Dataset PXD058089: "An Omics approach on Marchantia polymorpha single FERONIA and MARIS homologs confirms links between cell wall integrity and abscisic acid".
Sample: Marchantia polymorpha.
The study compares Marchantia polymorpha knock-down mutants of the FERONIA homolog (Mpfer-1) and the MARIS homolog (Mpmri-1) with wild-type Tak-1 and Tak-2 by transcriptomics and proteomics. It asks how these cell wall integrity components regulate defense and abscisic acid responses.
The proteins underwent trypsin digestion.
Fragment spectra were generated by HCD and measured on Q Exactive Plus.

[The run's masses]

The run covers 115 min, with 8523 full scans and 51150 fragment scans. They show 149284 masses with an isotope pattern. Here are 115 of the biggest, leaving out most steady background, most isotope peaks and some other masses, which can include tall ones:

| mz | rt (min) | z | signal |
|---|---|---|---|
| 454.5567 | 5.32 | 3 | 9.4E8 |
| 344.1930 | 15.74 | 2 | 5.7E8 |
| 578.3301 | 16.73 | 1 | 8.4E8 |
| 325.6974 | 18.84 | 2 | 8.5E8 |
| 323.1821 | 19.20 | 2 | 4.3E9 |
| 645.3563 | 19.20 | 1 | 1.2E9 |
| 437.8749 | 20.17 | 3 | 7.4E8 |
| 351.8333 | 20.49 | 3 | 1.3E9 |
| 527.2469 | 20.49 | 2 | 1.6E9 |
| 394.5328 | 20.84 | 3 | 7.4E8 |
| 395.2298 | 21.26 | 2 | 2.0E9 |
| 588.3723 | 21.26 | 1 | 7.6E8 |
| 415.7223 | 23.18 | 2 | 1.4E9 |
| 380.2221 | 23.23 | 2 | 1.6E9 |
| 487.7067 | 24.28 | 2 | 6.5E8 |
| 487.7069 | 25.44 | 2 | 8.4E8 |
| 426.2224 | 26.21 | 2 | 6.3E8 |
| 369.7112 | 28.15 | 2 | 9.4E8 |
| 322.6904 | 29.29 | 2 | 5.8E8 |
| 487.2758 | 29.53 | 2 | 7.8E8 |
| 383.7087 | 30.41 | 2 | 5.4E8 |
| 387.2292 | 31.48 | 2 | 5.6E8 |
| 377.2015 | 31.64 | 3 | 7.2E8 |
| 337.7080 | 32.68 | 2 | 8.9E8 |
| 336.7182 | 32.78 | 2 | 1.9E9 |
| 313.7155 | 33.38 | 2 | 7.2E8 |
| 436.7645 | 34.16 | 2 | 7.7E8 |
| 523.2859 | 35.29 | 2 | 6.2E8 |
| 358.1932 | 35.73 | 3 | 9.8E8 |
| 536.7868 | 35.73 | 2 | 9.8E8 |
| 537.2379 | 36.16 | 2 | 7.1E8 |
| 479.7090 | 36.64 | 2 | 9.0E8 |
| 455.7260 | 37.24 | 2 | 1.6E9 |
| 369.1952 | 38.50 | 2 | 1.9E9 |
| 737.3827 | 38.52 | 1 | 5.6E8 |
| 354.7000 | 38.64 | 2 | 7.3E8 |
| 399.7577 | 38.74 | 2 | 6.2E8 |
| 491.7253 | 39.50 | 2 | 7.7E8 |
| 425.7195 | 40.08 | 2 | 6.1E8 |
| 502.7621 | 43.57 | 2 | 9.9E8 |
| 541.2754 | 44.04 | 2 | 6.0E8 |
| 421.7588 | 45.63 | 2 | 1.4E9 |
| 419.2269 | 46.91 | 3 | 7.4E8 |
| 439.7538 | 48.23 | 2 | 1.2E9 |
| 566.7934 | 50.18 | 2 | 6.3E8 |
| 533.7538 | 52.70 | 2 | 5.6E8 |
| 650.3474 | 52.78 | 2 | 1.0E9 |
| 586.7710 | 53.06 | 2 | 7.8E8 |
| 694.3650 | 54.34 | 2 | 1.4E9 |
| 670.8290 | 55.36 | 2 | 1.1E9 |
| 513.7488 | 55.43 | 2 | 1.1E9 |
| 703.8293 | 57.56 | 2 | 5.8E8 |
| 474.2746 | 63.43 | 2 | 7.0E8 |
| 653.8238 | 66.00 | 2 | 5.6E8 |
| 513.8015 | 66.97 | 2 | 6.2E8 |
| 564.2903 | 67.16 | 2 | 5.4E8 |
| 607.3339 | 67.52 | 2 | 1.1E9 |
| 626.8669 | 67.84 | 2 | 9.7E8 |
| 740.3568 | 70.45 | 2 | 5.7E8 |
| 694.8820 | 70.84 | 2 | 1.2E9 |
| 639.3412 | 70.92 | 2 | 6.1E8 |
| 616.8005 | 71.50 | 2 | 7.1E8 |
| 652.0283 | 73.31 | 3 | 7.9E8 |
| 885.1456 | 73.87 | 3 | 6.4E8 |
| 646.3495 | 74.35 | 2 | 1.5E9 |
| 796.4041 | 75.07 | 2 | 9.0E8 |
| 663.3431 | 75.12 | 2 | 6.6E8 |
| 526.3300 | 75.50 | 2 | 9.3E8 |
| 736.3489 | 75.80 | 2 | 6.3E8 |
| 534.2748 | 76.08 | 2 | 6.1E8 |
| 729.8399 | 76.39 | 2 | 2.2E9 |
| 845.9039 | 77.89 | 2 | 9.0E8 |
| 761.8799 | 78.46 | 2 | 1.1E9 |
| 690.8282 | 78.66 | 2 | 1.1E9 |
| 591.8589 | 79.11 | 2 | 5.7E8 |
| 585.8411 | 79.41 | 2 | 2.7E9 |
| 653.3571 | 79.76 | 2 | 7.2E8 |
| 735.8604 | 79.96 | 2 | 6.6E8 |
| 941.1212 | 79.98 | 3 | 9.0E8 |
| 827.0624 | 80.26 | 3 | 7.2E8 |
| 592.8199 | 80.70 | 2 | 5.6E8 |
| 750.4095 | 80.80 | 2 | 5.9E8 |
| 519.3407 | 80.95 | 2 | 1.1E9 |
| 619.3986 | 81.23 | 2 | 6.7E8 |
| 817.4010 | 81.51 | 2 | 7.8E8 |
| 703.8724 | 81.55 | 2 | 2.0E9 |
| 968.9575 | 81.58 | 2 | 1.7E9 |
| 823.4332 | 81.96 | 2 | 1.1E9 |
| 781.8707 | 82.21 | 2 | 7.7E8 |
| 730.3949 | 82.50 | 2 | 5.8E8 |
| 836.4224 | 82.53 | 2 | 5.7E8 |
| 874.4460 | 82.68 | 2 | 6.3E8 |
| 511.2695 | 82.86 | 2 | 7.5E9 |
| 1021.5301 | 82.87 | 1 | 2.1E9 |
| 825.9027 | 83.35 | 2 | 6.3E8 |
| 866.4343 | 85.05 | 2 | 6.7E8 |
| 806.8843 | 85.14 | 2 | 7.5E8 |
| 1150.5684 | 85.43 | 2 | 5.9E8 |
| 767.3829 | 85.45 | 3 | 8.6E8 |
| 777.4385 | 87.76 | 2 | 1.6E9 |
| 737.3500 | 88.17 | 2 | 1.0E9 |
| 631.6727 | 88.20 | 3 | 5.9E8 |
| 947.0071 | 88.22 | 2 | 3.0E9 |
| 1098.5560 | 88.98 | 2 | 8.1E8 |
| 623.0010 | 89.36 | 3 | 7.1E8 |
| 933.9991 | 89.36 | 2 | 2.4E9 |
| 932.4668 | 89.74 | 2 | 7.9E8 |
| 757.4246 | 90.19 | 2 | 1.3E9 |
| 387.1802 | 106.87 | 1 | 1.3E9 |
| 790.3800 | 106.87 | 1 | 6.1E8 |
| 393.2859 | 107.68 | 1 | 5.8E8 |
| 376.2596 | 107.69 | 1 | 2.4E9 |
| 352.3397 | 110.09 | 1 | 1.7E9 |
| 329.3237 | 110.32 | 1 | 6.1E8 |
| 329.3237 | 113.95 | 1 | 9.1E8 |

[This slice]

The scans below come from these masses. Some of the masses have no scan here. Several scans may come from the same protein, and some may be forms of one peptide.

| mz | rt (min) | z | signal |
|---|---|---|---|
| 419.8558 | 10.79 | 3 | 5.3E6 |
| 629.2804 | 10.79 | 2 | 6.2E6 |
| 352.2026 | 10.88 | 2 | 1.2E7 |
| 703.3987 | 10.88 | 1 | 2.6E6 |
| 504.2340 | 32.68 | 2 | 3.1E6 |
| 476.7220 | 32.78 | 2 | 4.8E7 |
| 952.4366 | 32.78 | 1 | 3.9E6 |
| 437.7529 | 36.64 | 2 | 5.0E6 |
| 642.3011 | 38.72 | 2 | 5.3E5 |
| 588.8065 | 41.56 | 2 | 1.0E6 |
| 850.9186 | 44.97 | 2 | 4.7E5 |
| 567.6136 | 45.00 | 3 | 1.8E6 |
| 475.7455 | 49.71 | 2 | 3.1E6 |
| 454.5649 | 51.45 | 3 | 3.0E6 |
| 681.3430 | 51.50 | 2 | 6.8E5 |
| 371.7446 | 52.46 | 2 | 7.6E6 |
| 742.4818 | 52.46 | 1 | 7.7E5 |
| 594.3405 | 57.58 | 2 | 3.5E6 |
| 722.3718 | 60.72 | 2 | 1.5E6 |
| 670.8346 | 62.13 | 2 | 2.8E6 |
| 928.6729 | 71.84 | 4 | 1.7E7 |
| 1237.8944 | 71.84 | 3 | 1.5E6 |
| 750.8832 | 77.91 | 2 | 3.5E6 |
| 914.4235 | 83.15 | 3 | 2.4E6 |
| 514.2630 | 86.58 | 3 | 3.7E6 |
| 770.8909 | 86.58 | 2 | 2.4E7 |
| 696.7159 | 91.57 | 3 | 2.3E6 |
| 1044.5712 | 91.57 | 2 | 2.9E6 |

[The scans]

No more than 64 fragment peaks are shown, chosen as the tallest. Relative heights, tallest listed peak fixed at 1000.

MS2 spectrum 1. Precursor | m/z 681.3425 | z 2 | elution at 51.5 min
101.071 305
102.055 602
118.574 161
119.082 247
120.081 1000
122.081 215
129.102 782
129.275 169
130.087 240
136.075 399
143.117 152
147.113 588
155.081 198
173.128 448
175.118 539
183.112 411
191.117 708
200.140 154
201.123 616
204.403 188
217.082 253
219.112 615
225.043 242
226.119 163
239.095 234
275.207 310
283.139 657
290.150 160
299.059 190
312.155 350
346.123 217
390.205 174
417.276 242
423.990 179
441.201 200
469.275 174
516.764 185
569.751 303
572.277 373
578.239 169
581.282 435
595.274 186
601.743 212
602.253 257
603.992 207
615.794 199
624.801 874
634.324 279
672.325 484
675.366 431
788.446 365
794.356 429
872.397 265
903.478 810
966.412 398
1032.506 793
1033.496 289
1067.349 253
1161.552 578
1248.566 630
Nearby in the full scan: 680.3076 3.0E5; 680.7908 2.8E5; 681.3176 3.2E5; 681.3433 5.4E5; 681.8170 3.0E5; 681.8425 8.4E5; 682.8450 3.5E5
Candidate: LSEEDLEEAAKK
Conf.: 99%
What each peak is: imm E = 102.055, y1-H2O = 129.102, y1-NH3 = 130.087, y1 = 147.113, a2 = 173.128, b2-H2O = 183.112, b2 = 201.123, y2 = 275.207, b3-H2O = 312.155, int SEE = 346.123, y4 = 417.276, b4-H2O = 441.201, y9^2+ = 516.764, y10-H2O^2+ = 572.277, y10^2+ = 581.282, y11-H2O^2+ = 615.794, y11^2+ = 624.801, y6 = 675.366, y7 = 788.446, y8 = 903.478, y9 = 1032.506, y10 = 1161.552

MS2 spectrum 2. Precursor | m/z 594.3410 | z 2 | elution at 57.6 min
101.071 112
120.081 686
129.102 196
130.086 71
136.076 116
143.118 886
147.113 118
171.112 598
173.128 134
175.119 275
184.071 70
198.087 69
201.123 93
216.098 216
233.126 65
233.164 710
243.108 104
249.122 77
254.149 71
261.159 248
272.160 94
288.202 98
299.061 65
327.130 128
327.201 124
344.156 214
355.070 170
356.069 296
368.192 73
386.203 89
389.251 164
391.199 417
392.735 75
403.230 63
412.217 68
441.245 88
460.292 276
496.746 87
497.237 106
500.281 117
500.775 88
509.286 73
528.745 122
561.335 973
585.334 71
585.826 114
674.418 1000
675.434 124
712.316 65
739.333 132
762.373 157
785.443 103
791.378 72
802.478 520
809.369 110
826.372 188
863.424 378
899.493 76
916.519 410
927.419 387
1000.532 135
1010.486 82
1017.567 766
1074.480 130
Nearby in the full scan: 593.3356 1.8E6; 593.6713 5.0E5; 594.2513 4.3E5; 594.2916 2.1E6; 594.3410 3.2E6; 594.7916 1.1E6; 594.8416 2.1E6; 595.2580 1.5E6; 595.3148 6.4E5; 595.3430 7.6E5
Candidate: AVTNQLTATLR
Conf.: 99%
What each peak is: imm Q = 101.071, a2 = 143.118, b2 = 171.112, int VT-CO = 173.128, y1 = 175.119, int TN-H2O = 198.087, int VT = 201.123, int TN = 216.098, int NQ = 243.108, b3-H2O = 254.149, b3 = 272.160, y2 = 288.202, int TNQ = 344.156, b4-H2O = 368.192, b4 = 386.203, y3 = 389.251, y7-H2O^2+ = 392.735, b5-NH3 = 497.237, y9-H2O^2+ = 500.281, y9-NH3^2+ = 500.775, y9^2+ = 509.286, y5 = 561.335, parent-H2O^2+ = 585.334, parent-NH3^2+ = 585.826, y6 = 674.418, y7-NH3 = 785.443, y7 = 802.478, y8-NH3 = 899.493, y8 = 916.519, y9-NH3 = 1000.532, y9 = 1017.567

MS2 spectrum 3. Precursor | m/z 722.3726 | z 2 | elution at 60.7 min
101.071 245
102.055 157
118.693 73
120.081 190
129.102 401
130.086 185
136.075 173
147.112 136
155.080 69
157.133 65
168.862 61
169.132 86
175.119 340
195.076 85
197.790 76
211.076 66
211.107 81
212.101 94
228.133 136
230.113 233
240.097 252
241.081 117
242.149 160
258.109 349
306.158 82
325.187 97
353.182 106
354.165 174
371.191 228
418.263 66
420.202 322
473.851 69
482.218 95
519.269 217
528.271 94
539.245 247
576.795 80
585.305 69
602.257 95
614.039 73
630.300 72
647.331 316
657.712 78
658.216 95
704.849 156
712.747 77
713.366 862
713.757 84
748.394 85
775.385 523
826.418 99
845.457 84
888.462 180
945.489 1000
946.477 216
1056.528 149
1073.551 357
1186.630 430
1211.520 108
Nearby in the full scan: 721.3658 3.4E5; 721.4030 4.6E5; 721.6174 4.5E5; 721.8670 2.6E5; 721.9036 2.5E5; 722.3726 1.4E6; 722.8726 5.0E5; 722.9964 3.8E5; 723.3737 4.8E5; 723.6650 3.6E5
Candidate: QELQGLQQVNMR
Conf.: 99%
What each peak is: a1 = 101.071, imm E = 102.055, y1 = 175.119, int QV = 228.133, a2 = 230.113, b2-H2O = 240.097, b2-NH3 = 241.081, int LQ = 242.149, b2 = 258.109, y2 = 306.158, b3-H2O = 353.182, b3-NH3 = 354.165, b3 = 371.191, y3 = 420.202, b4-NH3 = 482.218, y4 = 519.269, b5-NH3 = 539.245, y10-NH3^2+ = 585.305, y5-NH3 = 630.300, y5 = 647.331, parent-H2O^2+ = 713.366, y6 = 775.385, y7 = 888.462, y8 = 945.489, y9-NH3 = 1056.528, y9 = 1073.551, y10 = 1186.630

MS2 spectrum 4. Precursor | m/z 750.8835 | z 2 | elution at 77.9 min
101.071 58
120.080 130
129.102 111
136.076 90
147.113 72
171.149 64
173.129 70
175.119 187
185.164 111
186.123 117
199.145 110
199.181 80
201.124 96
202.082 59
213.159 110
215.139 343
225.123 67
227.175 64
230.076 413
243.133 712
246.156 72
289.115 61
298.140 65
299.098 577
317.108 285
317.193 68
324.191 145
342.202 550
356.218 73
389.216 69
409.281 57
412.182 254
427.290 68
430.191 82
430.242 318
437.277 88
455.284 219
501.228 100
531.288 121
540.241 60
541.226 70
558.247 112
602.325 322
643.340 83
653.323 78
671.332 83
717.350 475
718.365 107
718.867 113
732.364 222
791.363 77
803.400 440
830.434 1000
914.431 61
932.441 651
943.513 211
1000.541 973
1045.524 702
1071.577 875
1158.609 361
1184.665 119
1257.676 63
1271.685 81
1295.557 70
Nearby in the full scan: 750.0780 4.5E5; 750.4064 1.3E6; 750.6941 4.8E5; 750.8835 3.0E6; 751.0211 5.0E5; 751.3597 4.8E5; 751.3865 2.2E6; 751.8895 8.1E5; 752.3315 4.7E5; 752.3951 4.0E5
Candidate: NDSLAGIIDATPASR
Conf.: 99%
What each peak is: int SL-CO = 173.129, y1 = 175.119, int II-CO = 199.181, int SL = 201.124, a2 = 202.082, int II = 227.175, b2 = 230.076, a3 = 289.115, b3-H2O = 299.098, b3 = 317.108, int IID = 342.202, b4-H2O = 412.182, b4 = 430.191, y4 = 430.242, b5 = 501.228, y5 = 531.288, b6-H2O = 540.241, b6-NH3 = 541.226, b6 = 558.247, y6 = 602.325, a7 = 643.340, b7-H2O = 653.323, b7 = 671.332, y7 = 717.350, y8 = 830.434, y9 = 943.513, y10 = 1000.541, y11 = 1071.577, y12 = 1184.665, y13 = 1271.685

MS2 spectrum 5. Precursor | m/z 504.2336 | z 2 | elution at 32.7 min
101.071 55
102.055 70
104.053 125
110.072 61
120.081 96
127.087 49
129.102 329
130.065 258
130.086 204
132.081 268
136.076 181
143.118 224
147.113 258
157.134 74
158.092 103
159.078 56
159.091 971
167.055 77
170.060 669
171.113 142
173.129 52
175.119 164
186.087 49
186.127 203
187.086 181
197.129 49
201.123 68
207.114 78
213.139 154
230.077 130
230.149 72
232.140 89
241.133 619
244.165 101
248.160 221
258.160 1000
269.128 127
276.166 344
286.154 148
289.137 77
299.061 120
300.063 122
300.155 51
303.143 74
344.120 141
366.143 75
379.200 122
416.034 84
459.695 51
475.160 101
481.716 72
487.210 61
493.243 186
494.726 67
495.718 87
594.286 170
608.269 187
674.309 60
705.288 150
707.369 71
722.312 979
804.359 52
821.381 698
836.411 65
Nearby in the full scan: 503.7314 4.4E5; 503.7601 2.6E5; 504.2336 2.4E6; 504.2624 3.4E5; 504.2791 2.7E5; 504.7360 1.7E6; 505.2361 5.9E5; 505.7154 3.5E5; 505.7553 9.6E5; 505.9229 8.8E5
Candidate: WVNDNMTK
Conf.: 99%
What each peak is: imm M = 104.053, y1-H2O = 129.102, y1-NH3 = 130.086, y1 = 147.113, imm W = 159.091, int ND = 230.077, y2-H2O = 230.149, y2 = 248.160, a2 = 258.160, b2 = 286.154, int NDN = 344.120, y3 = 379.200, int NDNM = 475.160, y4 = 493.243, parent-NH3^2+ = 495.718, y5 = 608.269, y6-NH3 = 705.288, y6 = 722.312, y7-NH3 = 804.359, y7 = 821.381

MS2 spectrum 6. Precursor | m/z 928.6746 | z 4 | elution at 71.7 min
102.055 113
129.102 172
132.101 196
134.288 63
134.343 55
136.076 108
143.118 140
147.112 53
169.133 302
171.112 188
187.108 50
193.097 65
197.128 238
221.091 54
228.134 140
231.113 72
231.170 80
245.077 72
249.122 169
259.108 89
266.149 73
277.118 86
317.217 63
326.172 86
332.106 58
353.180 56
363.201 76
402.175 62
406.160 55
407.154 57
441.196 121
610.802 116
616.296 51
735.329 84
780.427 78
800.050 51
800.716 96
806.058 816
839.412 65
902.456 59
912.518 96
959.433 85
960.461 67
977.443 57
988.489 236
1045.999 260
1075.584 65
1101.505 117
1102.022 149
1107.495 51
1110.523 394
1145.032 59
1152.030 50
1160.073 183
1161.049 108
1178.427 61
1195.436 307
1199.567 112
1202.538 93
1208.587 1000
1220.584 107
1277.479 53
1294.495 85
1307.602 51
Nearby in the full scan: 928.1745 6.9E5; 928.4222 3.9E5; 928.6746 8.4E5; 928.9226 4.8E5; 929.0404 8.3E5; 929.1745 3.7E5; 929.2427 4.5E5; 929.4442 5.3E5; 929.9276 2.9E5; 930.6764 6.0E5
Candidate: VAGYDDENSEDVPVEDGDEDEKVQYPNRVELGK via the M+2 peak
Conf.: 90%
What each peak is: imm E = 102.055, y1-H2O = 129.102, imm Y = 136.076, a2 = 143.118, y1 = 147.112, int VP-CO = 169.133, b2 = 171.112, y2-NH3 = 187.108, int GY-CO = 193.097, int VP = 197.128, int GY = 221.091, b3 = 228.134, int DE = 245.077, y3 = 317.217, int PVE = 326.172, int SED = 332.106, int AGYD = 407.154, int EDVP = 441.196, y13^2+ = 780.427, y21^3+ = 806.058, y15^2+ = 902.456, y8 = 912.518, y17^2+ = 988.489, y18^2+ = 1045.999, y9 = 1075.584, y19-H2O^2+ = 1101.505, y19^2+ = 1110.523, b11 = 1195.436, y21-H2O^2+ = 1199.567, y21^2+ = 1208.587, b12-NH3 = 1277.479, b12 = 1294.495

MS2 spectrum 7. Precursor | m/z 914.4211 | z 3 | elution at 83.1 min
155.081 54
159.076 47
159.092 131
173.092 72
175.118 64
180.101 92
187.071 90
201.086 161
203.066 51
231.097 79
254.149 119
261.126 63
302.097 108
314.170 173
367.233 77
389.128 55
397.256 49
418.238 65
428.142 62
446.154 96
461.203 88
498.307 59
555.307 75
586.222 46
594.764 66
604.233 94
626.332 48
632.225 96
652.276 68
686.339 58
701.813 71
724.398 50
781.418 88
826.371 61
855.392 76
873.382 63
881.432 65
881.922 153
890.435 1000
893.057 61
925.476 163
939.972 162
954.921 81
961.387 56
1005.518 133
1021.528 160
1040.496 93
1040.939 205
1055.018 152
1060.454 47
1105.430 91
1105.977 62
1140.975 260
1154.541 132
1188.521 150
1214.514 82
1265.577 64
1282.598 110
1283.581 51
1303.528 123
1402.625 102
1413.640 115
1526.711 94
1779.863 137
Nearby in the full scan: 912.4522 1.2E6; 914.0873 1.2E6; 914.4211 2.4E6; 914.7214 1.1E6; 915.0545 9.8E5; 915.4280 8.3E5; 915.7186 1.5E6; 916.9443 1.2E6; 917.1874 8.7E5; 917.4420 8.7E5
Candidate: ADDSGWTEVPGVLMQNDGSGPETHLK via the M+1 peak
Conf.: 99%
What each peak is: int PG = 155.081, a2 = 159.076, imm W = 159.092, b2 = 187.071, int DS = 203.066, int TE = 231.097, int VPG = 254.149, b3 = 302.097, int PGVL = 367.233, b4 = 389.128, y3 = 397.256, b5-H2O = 428.142, b5 = 446.154, y4 = 498.307, a6 = 604.233, int PGVLMQ = 626.332, b6 = 632.225, y6 = 724.398, y7 = 781.418, y17-H2O^2+ = 881.432, y17-NH3^2+ = 881.922, y17^2+ = 890.435, y9 = 925.476, y18^2+ = 939.972, b9 = 961.387, y10 = 1040.496, y20^2+ = 1055.018, y11 = 1154.541, b12 = 1214.514, y12-NH3 = 1265.577, y12 = 1282.598, y13 = 1413.640, y14 = 1526.711, y17 = 1779.863

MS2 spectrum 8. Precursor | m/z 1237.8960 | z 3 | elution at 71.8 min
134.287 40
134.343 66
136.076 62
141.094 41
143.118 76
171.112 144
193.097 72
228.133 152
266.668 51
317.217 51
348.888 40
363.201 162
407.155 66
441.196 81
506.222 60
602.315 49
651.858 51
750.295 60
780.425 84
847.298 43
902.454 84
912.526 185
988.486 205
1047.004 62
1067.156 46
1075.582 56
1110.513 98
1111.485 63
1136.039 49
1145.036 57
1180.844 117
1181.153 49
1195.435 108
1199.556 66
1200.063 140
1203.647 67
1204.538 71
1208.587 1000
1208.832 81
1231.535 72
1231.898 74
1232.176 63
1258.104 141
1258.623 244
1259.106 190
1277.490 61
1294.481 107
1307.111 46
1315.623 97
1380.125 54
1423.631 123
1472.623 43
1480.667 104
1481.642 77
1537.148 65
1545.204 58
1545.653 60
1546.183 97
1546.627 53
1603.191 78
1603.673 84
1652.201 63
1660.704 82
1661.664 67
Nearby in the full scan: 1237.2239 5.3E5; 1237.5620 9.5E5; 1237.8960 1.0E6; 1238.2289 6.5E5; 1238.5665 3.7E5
Candidate: VAGYDDENSEDVPVEDGDEDEKVQYPNRVELGK via the M+2 peak
Conf.: 99%
What each peak is: imm Y = 136.076, a2 = 143.118, b2 = 171.112, b3 = 228.133, y3 = 317.217, int AGYD = 407.155, int EDVP = 441.196, b5 = 506.222, y10^2+ = 602.315, y11^2+ = 651.858, b7 = 750.295, y13^2+ = 780.425, b8-NH3 = 847.298, y15^2+ = 902.454, y8 = 912.526, y17^2+ = 988.486, y9 = 1075.582, y19^2+ = 1110.513, b11 = 1195.435, y21-H2O^2+ = 1199.556, y21-NH3^2+ = 1200.063, y10 = 1203.647, y21^2+ = 1208.587, parent-NH3^3+ = 1231.535, y22^2+ = 1258.104, b12-NH3 = 1277.490, b12 = 1294.481, y23-NH3^2+ = 1307.111, y23^2+ = 1315.623, y24^2+ = 1380.125, b14-H2O = 1472.623, y26^2+ = 1480.667, y27^2+ = 1545.204

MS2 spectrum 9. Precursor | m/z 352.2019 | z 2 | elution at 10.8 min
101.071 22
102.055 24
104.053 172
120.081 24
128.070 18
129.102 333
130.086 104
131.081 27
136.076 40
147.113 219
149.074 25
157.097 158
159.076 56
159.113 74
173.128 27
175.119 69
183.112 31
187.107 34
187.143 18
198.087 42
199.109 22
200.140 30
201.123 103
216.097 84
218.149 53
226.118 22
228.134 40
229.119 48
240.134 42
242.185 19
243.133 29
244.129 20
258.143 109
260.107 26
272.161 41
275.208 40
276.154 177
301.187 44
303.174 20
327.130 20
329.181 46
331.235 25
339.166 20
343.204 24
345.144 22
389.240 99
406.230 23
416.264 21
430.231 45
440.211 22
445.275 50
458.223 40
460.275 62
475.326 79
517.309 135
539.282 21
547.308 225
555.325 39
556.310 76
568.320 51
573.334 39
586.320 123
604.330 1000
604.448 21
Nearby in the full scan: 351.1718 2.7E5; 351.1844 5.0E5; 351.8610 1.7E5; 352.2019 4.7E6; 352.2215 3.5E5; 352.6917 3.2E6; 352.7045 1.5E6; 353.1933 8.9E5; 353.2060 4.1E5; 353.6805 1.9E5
Candidate: VGSALEK
Conf.: 99%
What each peak is: imm E = 102.055, a2 = 129.102, y1-NH3 = 130.086, int SA-CO = 131.081, y1 = 147.113, b2 = 157.097, int SA = 159.076, int GSA-H2O = 198.087, int GSA = 216.097, b3-H2O = 226.118, int LE = 243.133, b3 = 244.129, y2-H2O = 258.143, int SAL = 272.161, y2 = 276.154, int GSAL = 329.181, y3 = 389.240, y4 = 460.275, b6-H2O = 539.282, y5 = 547.308, y6-H2O = 586.320, y6 = 604.330

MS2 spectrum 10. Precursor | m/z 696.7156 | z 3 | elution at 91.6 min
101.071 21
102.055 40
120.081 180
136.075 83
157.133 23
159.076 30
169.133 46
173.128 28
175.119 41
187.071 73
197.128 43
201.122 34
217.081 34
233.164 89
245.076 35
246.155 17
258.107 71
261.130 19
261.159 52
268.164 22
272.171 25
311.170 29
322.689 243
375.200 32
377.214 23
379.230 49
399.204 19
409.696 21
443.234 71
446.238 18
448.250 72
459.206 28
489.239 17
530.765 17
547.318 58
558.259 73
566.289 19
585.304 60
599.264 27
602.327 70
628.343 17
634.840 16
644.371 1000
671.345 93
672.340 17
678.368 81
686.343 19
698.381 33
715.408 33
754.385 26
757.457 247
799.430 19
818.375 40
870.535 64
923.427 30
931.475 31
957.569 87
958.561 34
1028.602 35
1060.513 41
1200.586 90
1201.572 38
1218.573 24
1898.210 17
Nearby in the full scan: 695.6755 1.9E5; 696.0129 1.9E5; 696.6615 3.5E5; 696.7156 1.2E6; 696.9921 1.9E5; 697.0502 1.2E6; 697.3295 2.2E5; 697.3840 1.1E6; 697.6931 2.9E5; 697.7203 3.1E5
Candidate: FLNAGVLTDEASILPVATTR
Conf.: 99%
What each peak is: imm E = 102.055, imm F = 120.081, int AS = 159.076, int PV-CO = 169.133, int SI-CO = 173.128, y1 = 175.119, int PV = 197.128, int SI = 201.122, int TD = 217.081, a2 = 233.164, int DE = 245.076, b2 = 261.159, int PVA = 268.164, y6^2+ = 322.689, b3 = 375.200, y3 = 377.214, y7^2+ = 379.230, b4 = 446.238, y4 = 448.250, int LTDE = 459.206, y5 = 547.318, b6-NH3 = 585.304, b6 = 602.327, y6 = 644.371, y13-H2O^2+ = 678.368, b7-NH3 = 698.381, b7 = 715.408, y7 = 757.457, b8-NH3 = 799.430, y8 = 870.535, b9 = 931.475, y9 = 957.569, y10 = 1028.602, b12-H2O = 1200.586, b12-NH3 = 1201.572

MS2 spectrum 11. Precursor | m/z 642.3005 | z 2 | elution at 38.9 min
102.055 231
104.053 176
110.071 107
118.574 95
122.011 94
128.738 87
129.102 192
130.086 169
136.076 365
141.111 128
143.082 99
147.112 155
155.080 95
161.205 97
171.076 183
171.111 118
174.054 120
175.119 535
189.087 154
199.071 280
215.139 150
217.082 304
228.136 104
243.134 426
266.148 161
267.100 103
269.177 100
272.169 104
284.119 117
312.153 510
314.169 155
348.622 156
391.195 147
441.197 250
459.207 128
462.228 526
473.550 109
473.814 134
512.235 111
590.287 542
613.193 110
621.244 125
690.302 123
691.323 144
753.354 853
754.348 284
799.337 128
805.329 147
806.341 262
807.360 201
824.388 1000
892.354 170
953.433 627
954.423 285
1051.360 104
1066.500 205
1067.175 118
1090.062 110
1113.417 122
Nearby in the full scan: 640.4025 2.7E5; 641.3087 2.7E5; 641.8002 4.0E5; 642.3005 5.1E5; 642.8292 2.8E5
Candidate: ESLEAYQASER via the M+1 peak
Conf.: 99%
What each peak is: a1 = 102.055, imm Y = 136.076, y1 = 175.119, a2 = 189.087, b2-H2O = 199.071, int LE-CO = 215.139, b2 = 217.082, int LE = 243.134, b3-H2O = 312.153, int LEA = 314.169, y3 = 391.195, b4-H2O = 441.197, b4 = 459.207, y4 = 462.228, b5-H2O = 512.235, y5 = 590.287, y6 = 753.354, y7-NH3 = 807.360, y7 = 824.388, y8 = 953.433, y9 = 1066.500

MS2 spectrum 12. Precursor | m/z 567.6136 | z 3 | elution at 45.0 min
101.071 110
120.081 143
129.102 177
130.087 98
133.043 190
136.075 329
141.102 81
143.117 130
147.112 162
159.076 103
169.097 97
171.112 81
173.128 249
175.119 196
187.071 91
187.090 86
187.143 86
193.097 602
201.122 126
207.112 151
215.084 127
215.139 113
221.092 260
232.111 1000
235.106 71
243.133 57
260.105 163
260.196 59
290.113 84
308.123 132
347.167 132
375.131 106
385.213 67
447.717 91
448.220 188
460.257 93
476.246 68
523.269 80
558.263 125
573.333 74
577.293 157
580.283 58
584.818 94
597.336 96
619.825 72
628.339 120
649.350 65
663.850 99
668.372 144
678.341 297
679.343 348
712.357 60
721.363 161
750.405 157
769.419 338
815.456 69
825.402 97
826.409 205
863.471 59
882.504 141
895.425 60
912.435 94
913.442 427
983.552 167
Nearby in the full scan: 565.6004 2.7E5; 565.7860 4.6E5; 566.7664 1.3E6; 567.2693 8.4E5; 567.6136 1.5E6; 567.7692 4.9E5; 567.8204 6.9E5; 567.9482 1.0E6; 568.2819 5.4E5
Candidate: C[Carbamidomethyl]VDASGQTLTAHEALK
Conf.: 99%
What each peak is: imm Q = 101.071, y1-H2O = 129.102, y1-NH3 = 130.087, a1 = 133.043, y1 = 147.112, a2 = 232.111, b2 = 260.105, y2 = 260.196, b3 = 375.131, y7^2+ = 385.213, y11^2+ = 584.818, y5 = 597.336, y12-NH3^2+ = 619.825, y12^2+ = 628.339, y13^2+ = 663.850, y6 = 668.372, y14-H2O^2+ = 712.357, y14^2+ = 721.363, y7 = 769.419, y8 = 882.504, y9 = 983.552
Another precursor seems to contribute: GYSFTTTAER [z=2] - y1 = 175.119, b2 = 221.092, b3 = 308.123, y4 = 476.246, y5 = 577.293, y6 = 678.341, y8 = 912.435

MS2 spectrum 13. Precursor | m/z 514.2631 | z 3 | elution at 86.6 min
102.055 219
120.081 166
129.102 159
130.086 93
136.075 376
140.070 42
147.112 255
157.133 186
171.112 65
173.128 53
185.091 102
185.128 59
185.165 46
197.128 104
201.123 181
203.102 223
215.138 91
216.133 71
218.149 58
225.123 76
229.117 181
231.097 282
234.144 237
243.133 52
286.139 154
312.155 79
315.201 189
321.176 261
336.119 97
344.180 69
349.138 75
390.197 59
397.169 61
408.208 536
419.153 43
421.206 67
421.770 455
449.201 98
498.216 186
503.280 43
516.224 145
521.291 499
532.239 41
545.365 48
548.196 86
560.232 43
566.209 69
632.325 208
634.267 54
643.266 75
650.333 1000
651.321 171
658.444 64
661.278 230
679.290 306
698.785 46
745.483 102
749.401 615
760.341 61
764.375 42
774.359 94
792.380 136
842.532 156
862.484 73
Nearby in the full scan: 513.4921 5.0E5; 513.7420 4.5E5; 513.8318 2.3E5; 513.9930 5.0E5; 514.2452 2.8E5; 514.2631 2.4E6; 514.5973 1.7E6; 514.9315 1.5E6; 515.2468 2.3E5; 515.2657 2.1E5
Candidate: TEIGDYLVELSSSK
Conf.: 99%
What each peak is: imm E = 102.055, y1-H2O = 129.102, y1-NH3 = 130.086, imm Y = 136.075, y1 = 147.112, int IG = 171.112, int LS-CO = 173.128, int LS = 201.123, a2 = 203.102, int EI-CO = 215.138, y2-H2O = 216.133, int EI-H2O = 225.123, int VE = 229.117, b2 = 231.097, y2 = 234.144, int EI = 243.133, int IGD = 286.139, y3 = 321.176, int GDY = 336.119, b3 = 344.180, y4-H2O = 390.197, y4 = 408.208, int IGDY = 449.201, b5-H2O = 498.216, y5-H2O = 503.280, b5 = 516.224, y5 = 521.291, y6-H2O = 632.325, y6 = 650.333, b6-H2O = 661.278, b6 = 679.290, y7 = 749.401, a7 = 764.375, b7-H2O = 774.359, b7 = 792.380, y8 = 862.484

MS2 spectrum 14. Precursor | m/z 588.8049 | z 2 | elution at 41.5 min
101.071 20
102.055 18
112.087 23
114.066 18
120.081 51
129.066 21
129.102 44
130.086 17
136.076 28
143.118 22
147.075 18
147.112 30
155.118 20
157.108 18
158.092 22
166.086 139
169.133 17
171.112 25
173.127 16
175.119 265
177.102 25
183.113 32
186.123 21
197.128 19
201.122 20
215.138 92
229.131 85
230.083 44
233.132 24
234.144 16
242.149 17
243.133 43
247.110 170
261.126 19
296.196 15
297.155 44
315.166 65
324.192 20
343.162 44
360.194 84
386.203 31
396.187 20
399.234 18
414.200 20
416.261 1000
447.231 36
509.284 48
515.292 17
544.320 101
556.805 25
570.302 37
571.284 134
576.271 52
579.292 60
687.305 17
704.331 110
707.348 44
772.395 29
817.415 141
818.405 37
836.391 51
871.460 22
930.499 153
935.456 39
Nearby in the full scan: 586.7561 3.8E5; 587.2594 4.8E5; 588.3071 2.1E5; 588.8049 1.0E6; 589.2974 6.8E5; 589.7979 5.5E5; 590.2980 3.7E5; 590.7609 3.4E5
Candidate: VM[Oxidation]ILQESANR
Conf.: 99%
What each peak is: imm Q = 101.071, imm E = 102.055, imm R-NH3 = 112.087, y1-H2O = 157.108, y1-NH3 = 158.092, y1 = 175.119, b2-CH4SO = 183.113, b2 = 247.110, b3-CH4SO = 296.196, b3 = 360.194, y4 = 447.231, parent-CH4SO^2+ = 556.805, y5 = 576.271, y6-NH3 = 687.305, y6 = 704.331, b7 = 817.415, y8 = 930.499
Another precursor seems to contribute: EIVEQGLM[Oxidation]SR [z=2] - b2 = 243.133, y5 = 579.292, y6 = 707.348, y7 = 836.391, y8 = 935.456

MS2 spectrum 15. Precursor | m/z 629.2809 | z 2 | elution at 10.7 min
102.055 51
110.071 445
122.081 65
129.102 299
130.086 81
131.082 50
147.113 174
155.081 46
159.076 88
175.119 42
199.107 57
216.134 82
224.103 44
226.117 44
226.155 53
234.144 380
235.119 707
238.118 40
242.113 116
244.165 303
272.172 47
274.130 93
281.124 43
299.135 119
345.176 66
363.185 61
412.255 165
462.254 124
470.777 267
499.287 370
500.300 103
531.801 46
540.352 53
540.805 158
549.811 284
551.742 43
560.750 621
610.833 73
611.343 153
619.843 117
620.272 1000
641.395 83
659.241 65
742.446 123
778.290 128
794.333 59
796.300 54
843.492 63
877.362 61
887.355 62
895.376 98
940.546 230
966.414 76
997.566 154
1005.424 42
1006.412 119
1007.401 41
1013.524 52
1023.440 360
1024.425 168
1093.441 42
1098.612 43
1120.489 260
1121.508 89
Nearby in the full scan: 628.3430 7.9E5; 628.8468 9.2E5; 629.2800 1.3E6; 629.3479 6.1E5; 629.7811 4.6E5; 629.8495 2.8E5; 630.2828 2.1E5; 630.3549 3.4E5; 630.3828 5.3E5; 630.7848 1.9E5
Candidate: HPGATC[Carbamidomethyl]GDVESK
Conf.: 99%
What each peak is: imm E = 102.055, imm H = 110.071, y1-H2O = 129.102, y1-NH3 = 130.086, y1 = 147.113, int PG = 155.081, y2-H2O = 216.134, int PGA = 226.117, y2 = 234.144, b2 = 235.119, b3-H2O = 274.130, y3-H2O = 345.176, y3 = 363.185, y4 = 462.254, y11-H2O^2+ = 551.742, y11^2+ = 560.750, parent-H2O^2+ = 620.272, b8-H2O = 778.290, y7 = 794.333, b8 = 796.300, b9-H2O = 877.362, b9 = 895.376, y9 = 966.414, y10-H2O = 1005.424, b10-H2O = 1006.412, y10 = 1023.440, b10 = 1024.425, b11-H2O = 1093.441, y11 = 1120.489

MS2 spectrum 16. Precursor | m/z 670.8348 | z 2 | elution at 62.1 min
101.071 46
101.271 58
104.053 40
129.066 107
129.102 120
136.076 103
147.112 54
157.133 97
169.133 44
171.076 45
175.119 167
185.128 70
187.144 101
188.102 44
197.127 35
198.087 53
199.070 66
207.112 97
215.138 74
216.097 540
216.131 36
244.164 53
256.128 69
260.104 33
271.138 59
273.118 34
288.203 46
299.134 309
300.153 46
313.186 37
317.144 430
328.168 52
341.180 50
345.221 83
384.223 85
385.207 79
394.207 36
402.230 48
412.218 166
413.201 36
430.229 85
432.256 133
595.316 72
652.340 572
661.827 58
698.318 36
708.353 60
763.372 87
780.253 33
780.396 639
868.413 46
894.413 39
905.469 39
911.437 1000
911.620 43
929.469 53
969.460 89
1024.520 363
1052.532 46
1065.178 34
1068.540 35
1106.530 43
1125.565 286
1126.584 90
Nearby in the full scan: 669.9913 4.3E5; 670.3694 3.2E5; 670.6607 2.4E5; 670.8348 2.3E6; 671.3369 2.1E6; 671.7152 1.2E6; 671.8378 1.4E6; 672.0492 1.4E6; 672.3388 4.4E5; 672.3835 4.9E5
Candidate: TNTLMQGYSGIR
Conf.: 99%
What each peak is: imm Q = 101.071, imm M = 104.053, imm Y = 136.076, y1 = 175.119, int TL-CO = 187.144, a2 = 188.102, int TL-H2O = 197.127, b2-H2O = 198.087, b2-NH3 = 199.070, int TL = 215.138, b2 = 216.097, int MQ = 260.104, y2 = 288.203, b3-H2O = 299.134, b3 = 317.144, y3 = 345.221, a4 = 402.230, b4-H2O = 412.218, b4-NH3 = 413.201, b4 = 430.229, y4 = 432.256, y5 = 595.316, y6 = 652.340, parent-H2O^2+ = 661.827, y7-NH3 = 763.372, y7 = 780.396, y8-NH3 = 894.413, y8 = 911.437, y9 = 1024.520, y10 = 1125.565

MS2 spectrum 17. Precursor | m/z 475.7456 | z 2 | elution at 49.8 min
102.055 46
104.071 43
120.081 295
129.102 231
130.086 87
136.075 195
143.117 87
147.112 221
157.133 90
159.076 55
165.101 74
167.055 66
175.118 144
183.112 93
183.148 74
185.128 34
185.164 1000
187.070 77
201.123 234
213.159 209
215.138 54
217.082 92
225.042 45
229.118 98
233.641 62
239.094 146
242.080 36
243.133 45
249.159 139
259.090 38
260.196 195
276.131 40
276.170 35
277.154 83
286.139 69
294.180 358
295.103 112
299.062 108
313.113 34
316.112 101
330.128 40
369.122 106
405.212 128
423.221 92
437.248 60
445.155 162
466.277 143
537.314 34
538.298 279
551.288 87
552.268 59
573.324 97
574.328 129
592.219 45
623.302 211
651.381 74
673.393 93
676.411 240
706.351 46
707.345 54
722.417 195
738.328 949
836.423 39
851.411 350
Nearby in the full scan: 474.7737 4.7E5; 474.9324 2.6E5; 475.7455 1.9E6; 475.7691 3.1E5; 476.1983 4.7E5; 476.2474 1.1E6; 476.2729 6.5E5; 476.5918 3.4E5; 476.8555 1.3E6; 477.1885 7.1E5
Candidate: VLDAEEFK
Conf.: 99%
What each peak is: imm E = 102.055, imm F = 120.081, y1-H2O = 129.102, y1-NH3 = 130.086, y1 = 147.112, int DA-CO = 159.076, a2 = 185.164, int DA = 187.070, int LD-CO = 201.123, b2 = 213.159, int LD = 229.118, int EE = 259.090, y2-H2O = 276.170, y2-NH3 = 277.154, y2 = 294.180, int DAE = 316.112, int AEE = 330.128, y3-H2O = 405.212, y3 = 423.221, int DAEE = 445.155, y4 = 552.268, y5 = 623.302, y6 = 738.328, y7 = 851.411

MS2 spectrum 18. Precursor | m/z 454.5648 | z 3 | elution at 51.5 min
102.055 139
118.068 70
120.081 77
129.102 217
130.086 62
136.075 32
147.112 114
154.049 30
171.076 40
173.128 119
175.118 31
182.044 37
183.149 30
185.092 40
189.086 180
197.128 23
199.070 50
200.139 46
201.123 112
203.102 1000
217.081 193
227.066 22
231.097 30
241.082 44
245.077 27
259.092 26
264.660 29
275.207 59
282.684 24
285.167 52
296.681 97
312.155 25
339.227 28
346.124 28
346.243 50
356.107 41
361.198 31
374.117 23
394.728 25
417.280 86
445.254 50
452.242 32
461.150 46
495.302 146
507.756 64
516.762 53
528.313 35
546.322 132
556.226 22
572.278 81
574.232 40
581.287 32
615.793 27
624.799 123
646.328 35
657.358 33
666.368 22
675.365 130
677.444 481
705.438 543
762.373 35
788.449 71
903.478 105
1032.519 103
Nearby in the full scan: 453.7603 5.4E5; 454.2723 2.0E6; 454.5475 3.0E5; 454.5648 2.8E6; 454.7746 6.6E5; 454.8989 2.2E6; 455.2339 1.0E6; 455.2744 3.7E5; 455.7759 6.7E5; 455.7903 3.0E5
The same neutral mass as scan 1, in a different charge state and at about the same time. The peaks in common include that scan's y4, y6, y7, y8, y9, y9^2+, y10^2+ and y11^2+.
Candidate: LSEEDLEEAAKK
Conf.: 99%
What each peak is: imm E = 102.055, y1-H2O = 129.102, y1-NH3 = 130.086, y1 = 147.112, a2 = 173.128, b2 = 201.123, y5-H2O^2+ = 264.660, y2 = 275.207, b3-H2O = 312.155, int SEE = 346.124, y3 = 346.243, int EED-H2O = 356.107, int EED = 374.117, y7^2+ = 394.728, y4 = 417.280, y8^2+ = 452.242, int SEED = 461.150, y9-H2O^2+ = 507.756, y9^2+ = 516.762, y5-H2O = 528.313, y5 = 546.322, b5-H2O = 556.226, y10-H2O^2+ = 572.278, b5 = 574.232, y10^2+ = 581.287, y11-H2O^2+ = 615.793, y11^2+ = 624.799, y6-H2O = 657.358, y6 = 675.365, y7 = 788.449, y8 = 903.478, y9 = 1032.519

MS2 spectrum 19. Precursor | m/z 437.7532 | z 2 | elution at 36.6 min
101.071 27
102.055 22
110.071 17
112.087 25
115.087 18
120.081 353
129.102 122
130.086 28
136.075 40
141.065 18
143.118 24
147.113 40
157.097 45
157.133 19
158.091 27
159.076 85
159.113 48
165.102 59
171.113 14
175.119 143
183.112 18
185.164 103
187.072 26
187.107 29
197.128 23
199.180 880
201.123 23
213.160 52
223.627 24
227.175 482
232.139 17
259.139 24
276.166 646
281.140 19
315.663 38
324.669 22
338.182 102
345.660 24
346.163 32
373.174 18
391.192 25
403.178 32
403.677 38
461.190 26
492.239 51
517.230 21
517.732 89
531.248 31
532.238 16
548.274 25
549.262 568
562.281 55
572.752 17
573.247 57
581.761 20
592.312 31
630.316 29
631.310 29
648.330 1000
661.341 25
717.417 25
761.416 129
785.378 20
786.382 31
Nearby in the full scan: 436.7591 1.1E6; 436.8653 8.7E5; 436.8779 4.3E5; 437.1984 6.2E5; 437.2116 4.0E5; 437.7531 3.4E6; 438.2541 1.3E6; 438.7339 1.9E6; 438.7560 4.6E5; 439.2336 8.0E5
Candidate: LLVGTDTR
Conf.: 99%
What each peak is: imm R-NH3 = 112.087, int VG-CO = 129.102, int GT-H2O = 141.065, int VG = 157.097, y1-NH3 = 158.091, int GT = 159.076, y1 = 175.119, int LV-CO = 185.164, a2 = 199.180, int LV = 213.160, b2 = 227.175, y2-NH3 = 259.139, y2 = 276.166, y6-H2O^2+ = 315.663, y6^2+ = 324.669, int VGTD = 373.174, y3 = 391.192, y4 = 492.239, y5-H2O = 531.248, y5-NH3 = 532.238, y5 = 549.262, y6-H2O = 630.316, y6-NH3 = 631.310, y6 = 648.330, y7 = 761.416

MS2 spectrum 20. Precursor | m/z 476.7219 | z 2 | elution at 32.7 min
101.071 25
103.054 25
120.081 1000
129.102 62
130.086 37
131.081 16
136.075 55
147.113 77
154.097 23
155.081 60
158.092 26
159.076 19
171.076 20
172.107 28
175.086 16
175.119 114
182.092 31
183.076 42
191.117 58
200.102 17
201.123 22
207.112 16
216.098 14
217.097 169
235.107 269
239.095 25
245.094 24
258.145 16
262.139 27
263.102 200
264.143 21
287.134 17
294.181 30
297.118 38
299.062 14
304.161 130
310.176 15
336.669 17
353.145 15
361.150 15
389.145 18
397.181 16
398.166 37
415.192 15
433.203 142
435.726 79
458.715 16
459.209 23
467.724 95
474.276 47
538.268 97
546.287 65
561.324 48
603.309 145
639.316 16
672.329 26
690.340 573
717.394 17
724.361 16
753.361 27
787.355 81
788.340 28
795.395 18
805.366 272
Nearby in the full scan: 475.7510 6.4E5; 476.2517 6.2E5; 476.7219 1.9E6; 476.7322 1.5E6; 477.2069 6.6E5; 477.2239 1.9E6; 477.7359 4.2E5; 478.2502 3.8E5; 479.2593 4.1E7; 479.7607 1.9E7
Candidate: FDSGIEER
Conf.: 99%
What each peak is: imm F = 120.081, y1-NH3 = 158.092, y1 = 175.119, a2 = 235.107, b2-H2O = 245.094, int SGI = 258.145, b2 = 263.102, y2-NH3 = 287.134, y2 = 304.161, y6-H2O^2+ = 336.669, b4-H2O = 389.145, y3-H2O = 415.192, y3 = 433.203, y4 = 546.287, y5 = 603.309, y6-H2O = 672.329, y6 = 690.340, y7-H2O = 787.355, y7-NH3 = 788.340, y7 = 805.366

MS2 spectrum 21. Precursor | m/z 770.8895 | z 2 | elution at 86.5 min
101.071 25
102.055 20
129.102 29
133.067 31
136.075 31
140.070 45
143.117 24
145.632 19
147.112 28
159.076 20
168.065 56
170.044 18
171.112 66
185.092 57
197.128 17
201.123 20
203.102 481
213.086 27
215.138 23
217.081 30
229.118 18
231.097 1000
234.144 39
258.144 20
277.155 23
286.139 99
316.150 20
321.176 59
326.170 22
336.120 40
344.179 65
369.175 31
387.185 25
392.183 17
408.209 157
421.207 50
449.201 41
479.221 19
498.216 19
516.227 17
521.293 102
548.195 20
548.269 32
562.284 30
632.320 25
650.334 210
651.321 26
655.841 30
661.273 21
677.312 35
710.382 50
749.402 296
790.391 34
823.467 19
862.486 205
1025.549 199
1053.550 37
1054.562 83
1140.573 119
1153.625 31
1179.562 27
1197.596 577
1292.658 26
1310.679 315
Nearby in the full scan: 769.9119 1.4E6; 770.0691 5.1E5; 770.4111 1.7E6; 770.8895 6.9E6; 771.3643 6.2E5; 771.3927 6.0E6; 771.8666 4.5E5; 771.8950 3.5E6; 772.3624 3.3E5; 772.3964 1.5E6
Same neutral mass as scan 13, in a different charge state and at about the same time. The peaks in common include scan 13's y1, y2, y3, y4, y5, y6, y7 and y8.
Candidate: TEIGDYLVELSSSK
Conf.: 99%
What each peak is: imm E = 102.055, y1-H2O = 129.102, imm Y = 136.075, int IG-CO = 143.117, y1 = 147.112, int IG = 171.112, int LS = 201.123, a2 = 203.102, b2-H2O = 213.086, int VE = 229.118, b2 = 231.097, y2 = 234.144, int YL = 277.155, int IGD = 286.139, y3 = 321.176, b3-H2O = 326.170, int GDY = 336.120, b3 = 344.179, int DYL = 392.183, y4 = 408.209, int IGDY = 449.201, b5-H2O = 498.216, b5 = 516.227, y5 = 521.293, y6-H2O = 632.320, y6 = 650.334, y12^2+ = 655.841, y7 = 749.402, y8 = 862.486, y9 = 1025.549, y10 = 1140.573, y11 = 1197.596, y12 = 1310.679

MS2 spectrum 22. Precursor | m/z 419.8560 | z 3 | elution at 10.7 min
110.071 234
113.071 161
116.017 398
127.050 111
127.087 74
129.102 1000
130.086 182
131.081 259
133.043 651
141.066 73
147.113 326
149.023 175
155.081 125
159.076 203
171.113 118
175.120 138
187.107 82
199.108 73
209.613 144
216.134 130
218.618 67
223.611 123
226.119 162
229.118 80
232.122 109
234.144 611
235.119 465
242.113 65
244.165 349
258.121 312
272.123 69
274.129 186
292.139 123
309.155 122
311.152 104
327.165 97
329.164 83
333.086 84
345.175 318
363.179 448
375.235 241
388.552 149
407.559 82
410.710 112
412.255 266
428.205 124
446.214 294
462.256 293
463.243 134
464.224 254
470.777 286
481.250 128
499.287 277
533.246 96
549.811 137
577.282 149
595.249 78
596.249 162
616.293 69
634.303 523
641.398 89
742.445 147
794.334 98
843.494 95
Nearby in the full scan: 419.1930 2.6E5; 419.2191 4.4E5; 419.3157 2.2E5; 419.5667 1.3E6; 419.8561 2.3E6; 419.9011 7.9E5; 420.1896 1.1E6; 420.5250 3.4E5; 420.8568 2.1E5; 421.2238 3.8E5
The same neutral mass as scan 15, in a different charge state and at about the same time. The peaks in common include scan 15's b2, y1, y2, y4 and y7.
Candidate: HPGATC[Carbamidomethyl]GDVESK
Conf.: 99%
What each peak is: imm H = 110.071, y1-H2O = 129.102, y1-NH3 = 130.086, imm C(cam) = 133.043, y1 = 147.113, y2-H2O = 216.134, b5-H2O^2+ = 223.611, int PGA = 226.119, y2 = 234.144, b2 = 235.119, int GDV = 272.123, b3-H2O = 274.129, b3 = 292.139, int PGAT = 327.165, int C[Carbamidomethyl]GD = 333.086, y3-H2O = 345.175, b4 = 363.179, b5-H2O = 446.214, y4 = 462.256, b5 = 464.224, y5 = 577.282, y6-H2O = 616.293, y6 = 634.303, y7 = 794.334
Another precursor seems to contribute: GTTGPTTTKPAPK [z=3] - b2 = 159.076, y2 = 244.165, y4 = 412.255, y6 = 641.398, y7 = 742.445, y8 = 843.494

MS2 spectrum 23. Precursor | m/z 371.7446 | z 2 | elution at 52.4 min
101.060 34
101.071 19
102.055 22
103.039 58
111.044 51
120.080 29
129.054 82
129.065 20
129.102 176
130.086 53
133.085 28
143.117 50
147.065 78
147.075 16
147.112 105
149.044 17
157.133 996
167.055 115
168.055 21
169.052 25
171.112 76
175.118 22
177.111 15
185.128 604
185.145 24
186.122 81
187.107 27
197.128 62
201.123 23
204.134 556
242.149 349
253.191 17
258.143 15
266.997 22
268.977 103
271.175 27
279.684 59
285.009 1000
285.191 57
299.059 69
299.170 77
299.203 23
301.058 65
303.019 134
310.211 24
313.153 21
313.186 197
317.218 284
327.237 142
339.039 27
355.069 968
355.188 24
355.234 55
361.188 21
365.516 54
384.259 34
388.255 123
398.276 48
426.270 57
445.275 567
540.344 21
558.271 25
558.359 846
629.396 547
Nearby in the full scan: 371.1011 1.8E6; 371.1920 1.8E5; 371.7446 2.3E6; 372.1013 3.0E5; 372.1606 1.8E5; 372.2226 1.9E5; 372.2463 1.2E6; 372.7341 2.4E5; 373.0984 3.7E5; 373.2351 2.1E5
Candidate: LALGAIGK
Conf.: 99%
What each peak is: int GA-CO = 101.071, int GA = 129.065, y1-H2O = 129.102, y1-NH3 = 130.086, int LG-CO = 143.117, y1 = 147.112, a2 = 157.133, int LG = 171.112, b2 = 185.128, y2-H2O = 186.122, y2-NH3 = 187.107, y2 = 204.134, int ALG = 242.149, y6^2+ = 279.684, int GAIG = 299.170, int ALGA = 313.186, y3 = 317.218, a4 = 327.237, b4 = 355.234, y4 = 388.255, a5 = 398.276, b5 = 426.270, y5 = 445.275, y6 = 558.359, y7 = 629.396

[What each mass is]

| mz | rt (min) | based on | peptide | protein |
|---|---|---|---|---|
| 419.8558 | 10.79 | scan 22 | HPGATC[Carbamidomethyl]GDVESK | Uncharacterized protein (A0AAF6BS44) |
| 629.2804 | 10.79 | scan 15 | HPGATC[Carbamidomethyl]GDVESK | Uncharacterized protein (A0AAF6BS44) |
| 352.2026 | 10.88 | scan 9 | VGSALEK | Uncharacterized protein (A0AAF6BS44) |
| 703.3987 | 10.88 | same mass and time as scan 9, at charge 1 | VGSALEK | Uncharacterized protein (A0AAF6BS44) |
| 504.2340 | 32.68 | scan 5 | WVNDNMTK | Phenylalanine ammonia-lyase (A0AAF6ALP6) |
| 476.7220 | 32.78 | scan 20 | FDSGIEER | Uncharacterized protein (A0AAF6BS44) |
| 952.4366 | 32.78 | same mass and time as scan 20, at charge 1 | FDSGIEER | Uncharacterized protein (A0AAF6BS44) |
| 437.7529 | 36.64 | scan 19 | LLVGTDTR | Phenylalanine ammonia-lyase (A0AAF6ALP6) |
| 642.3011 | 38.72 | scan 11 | ESLEAYQASER via the M+1 peak | Uncharacterized protein (A0A176WNS5) |
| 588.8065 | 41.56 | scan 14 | VM[Oxidation]ILQESANR | Carbohydrate binding module family 25 domain-containing protein (A0A176VYV4) |
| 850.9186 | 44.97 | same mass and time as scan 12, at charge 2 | C[Carbamidomethyl]VDASGQTLTAHEALK | Phenylalanine ammonia-lyase (A0AAF6ALP6) |
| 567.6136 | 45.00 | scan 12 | C[Carbamidomethyl]VDASGQTLTAHEALK | Phenylalanine ammonia-lyase (A0AAF6ALP6) |
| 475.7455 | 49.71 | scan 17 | VLDAEEFK | Uncharacterized protein (A0AAF6BS44) |
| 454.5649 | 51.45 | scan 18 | LSEEDLEEAAKK | Uncharacterized protein (A0A176WNS5) |
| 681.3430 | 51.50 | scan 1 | LSEEDLEEAAKK | Uncharacterized protein (A0A176WNS5) |
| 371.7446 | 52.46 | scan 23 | LALGAIGK | Phenylalanine ammonia-lyase (A0AAF6ALP6) |
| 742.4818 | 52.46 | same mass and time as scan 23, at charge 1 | LALGAIGK | Phenylalanine ammonia-lyase (A0AAF6ALP6) |
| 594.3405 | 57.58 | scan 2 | AVTNQLTATLR | Carbohydrate binding module family 25 domain-containing protein (A0A176VYV4) |
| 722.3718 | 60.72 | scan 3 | QELQGLQQVNMR | Carbohydrate binding module family 25 domain-containing protein (A0A176VYV4) |
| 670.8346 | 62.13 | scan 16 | TNTLMQGYSGIR | Phenylalanine ammonia-lyase (A0AAF6ALP6) |
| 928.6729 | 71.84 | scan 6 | VAGYDDENSEDVPVEDGDEDEKVQYPNRVELGK via the M+2 peak | Uncharacterized protein (A0A176WNS5) |
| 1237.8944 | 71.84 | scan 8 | VAGYDDENSEDVPVEDGDEDEKVQYPNRVELGK via the M+2 peak | Uncharacterized protein (A0A176WNS5) |
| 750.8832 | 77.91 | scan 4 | NDSLAGIIDATPASR | Uncharacterized protein (A0AAF6BS44) |
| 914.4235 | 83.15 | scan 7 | ADDSGWTEVPGVLMQNDGSGPETHLK via the M+1 peak | Carbohydrate binding module family 25 domain-containing protein (A0A176VYV4) |
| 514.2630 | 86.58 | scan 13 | TEIGDYLVELSSSK | Uncharacterized protein (A0A176WNS5) |
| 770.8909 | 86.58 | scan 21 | TEIGDYLVELSSSK | Uncharacterized protein (A0A176WNS5) |
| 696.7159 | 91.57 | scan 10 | FLNAGVLTDEASILPVATTR | Phenylalanine ammonia-lyase (A0AAF6ALP6) |
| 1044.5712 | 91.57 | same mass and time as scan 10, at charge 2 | FLNAGVLTDEASILPVATTR | Phenylalanine ammonia-lyase (A0AAF6ALP6) |

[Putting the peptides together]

- Scans 1, 6, 8, 11, 13, 18 and 21: 4 peptides of Uncharacterized protein (AXG93_1658s1030, A0A176WNS5). These scans cover residues 132-143, 294-326, 363-376 and 445-455 of its 490 residues.
- Scans 2, 3, 7 and 14: 4 peptides of Carbohydrate binding module family 25 domain-containing protein (AXG93_1712s1580, A0A176VYV4). These scans cover residues 698-718, 916-927 and 1288-1313 of its 1361 residues.
- Scans 4, 9, 15, 17, 20 and 22: 5 peptides of Uncharacterized protein (Mp_6g14820, A0AAF6BS44). These scans cover residues 112-118, 147-161, 237-244, 264-275 and 299-306 of its 362 residues.
- Scans 5, 10, 12, 16, 19 and 23: 6 peptides of Phenylalanine ammonia-lyase (Mp_1g05220, A0AAF6ALP6). These scans cover residues 92-99, 131-150, 157-168, 217-232, 406-413 and 651-658 of its 699 residues.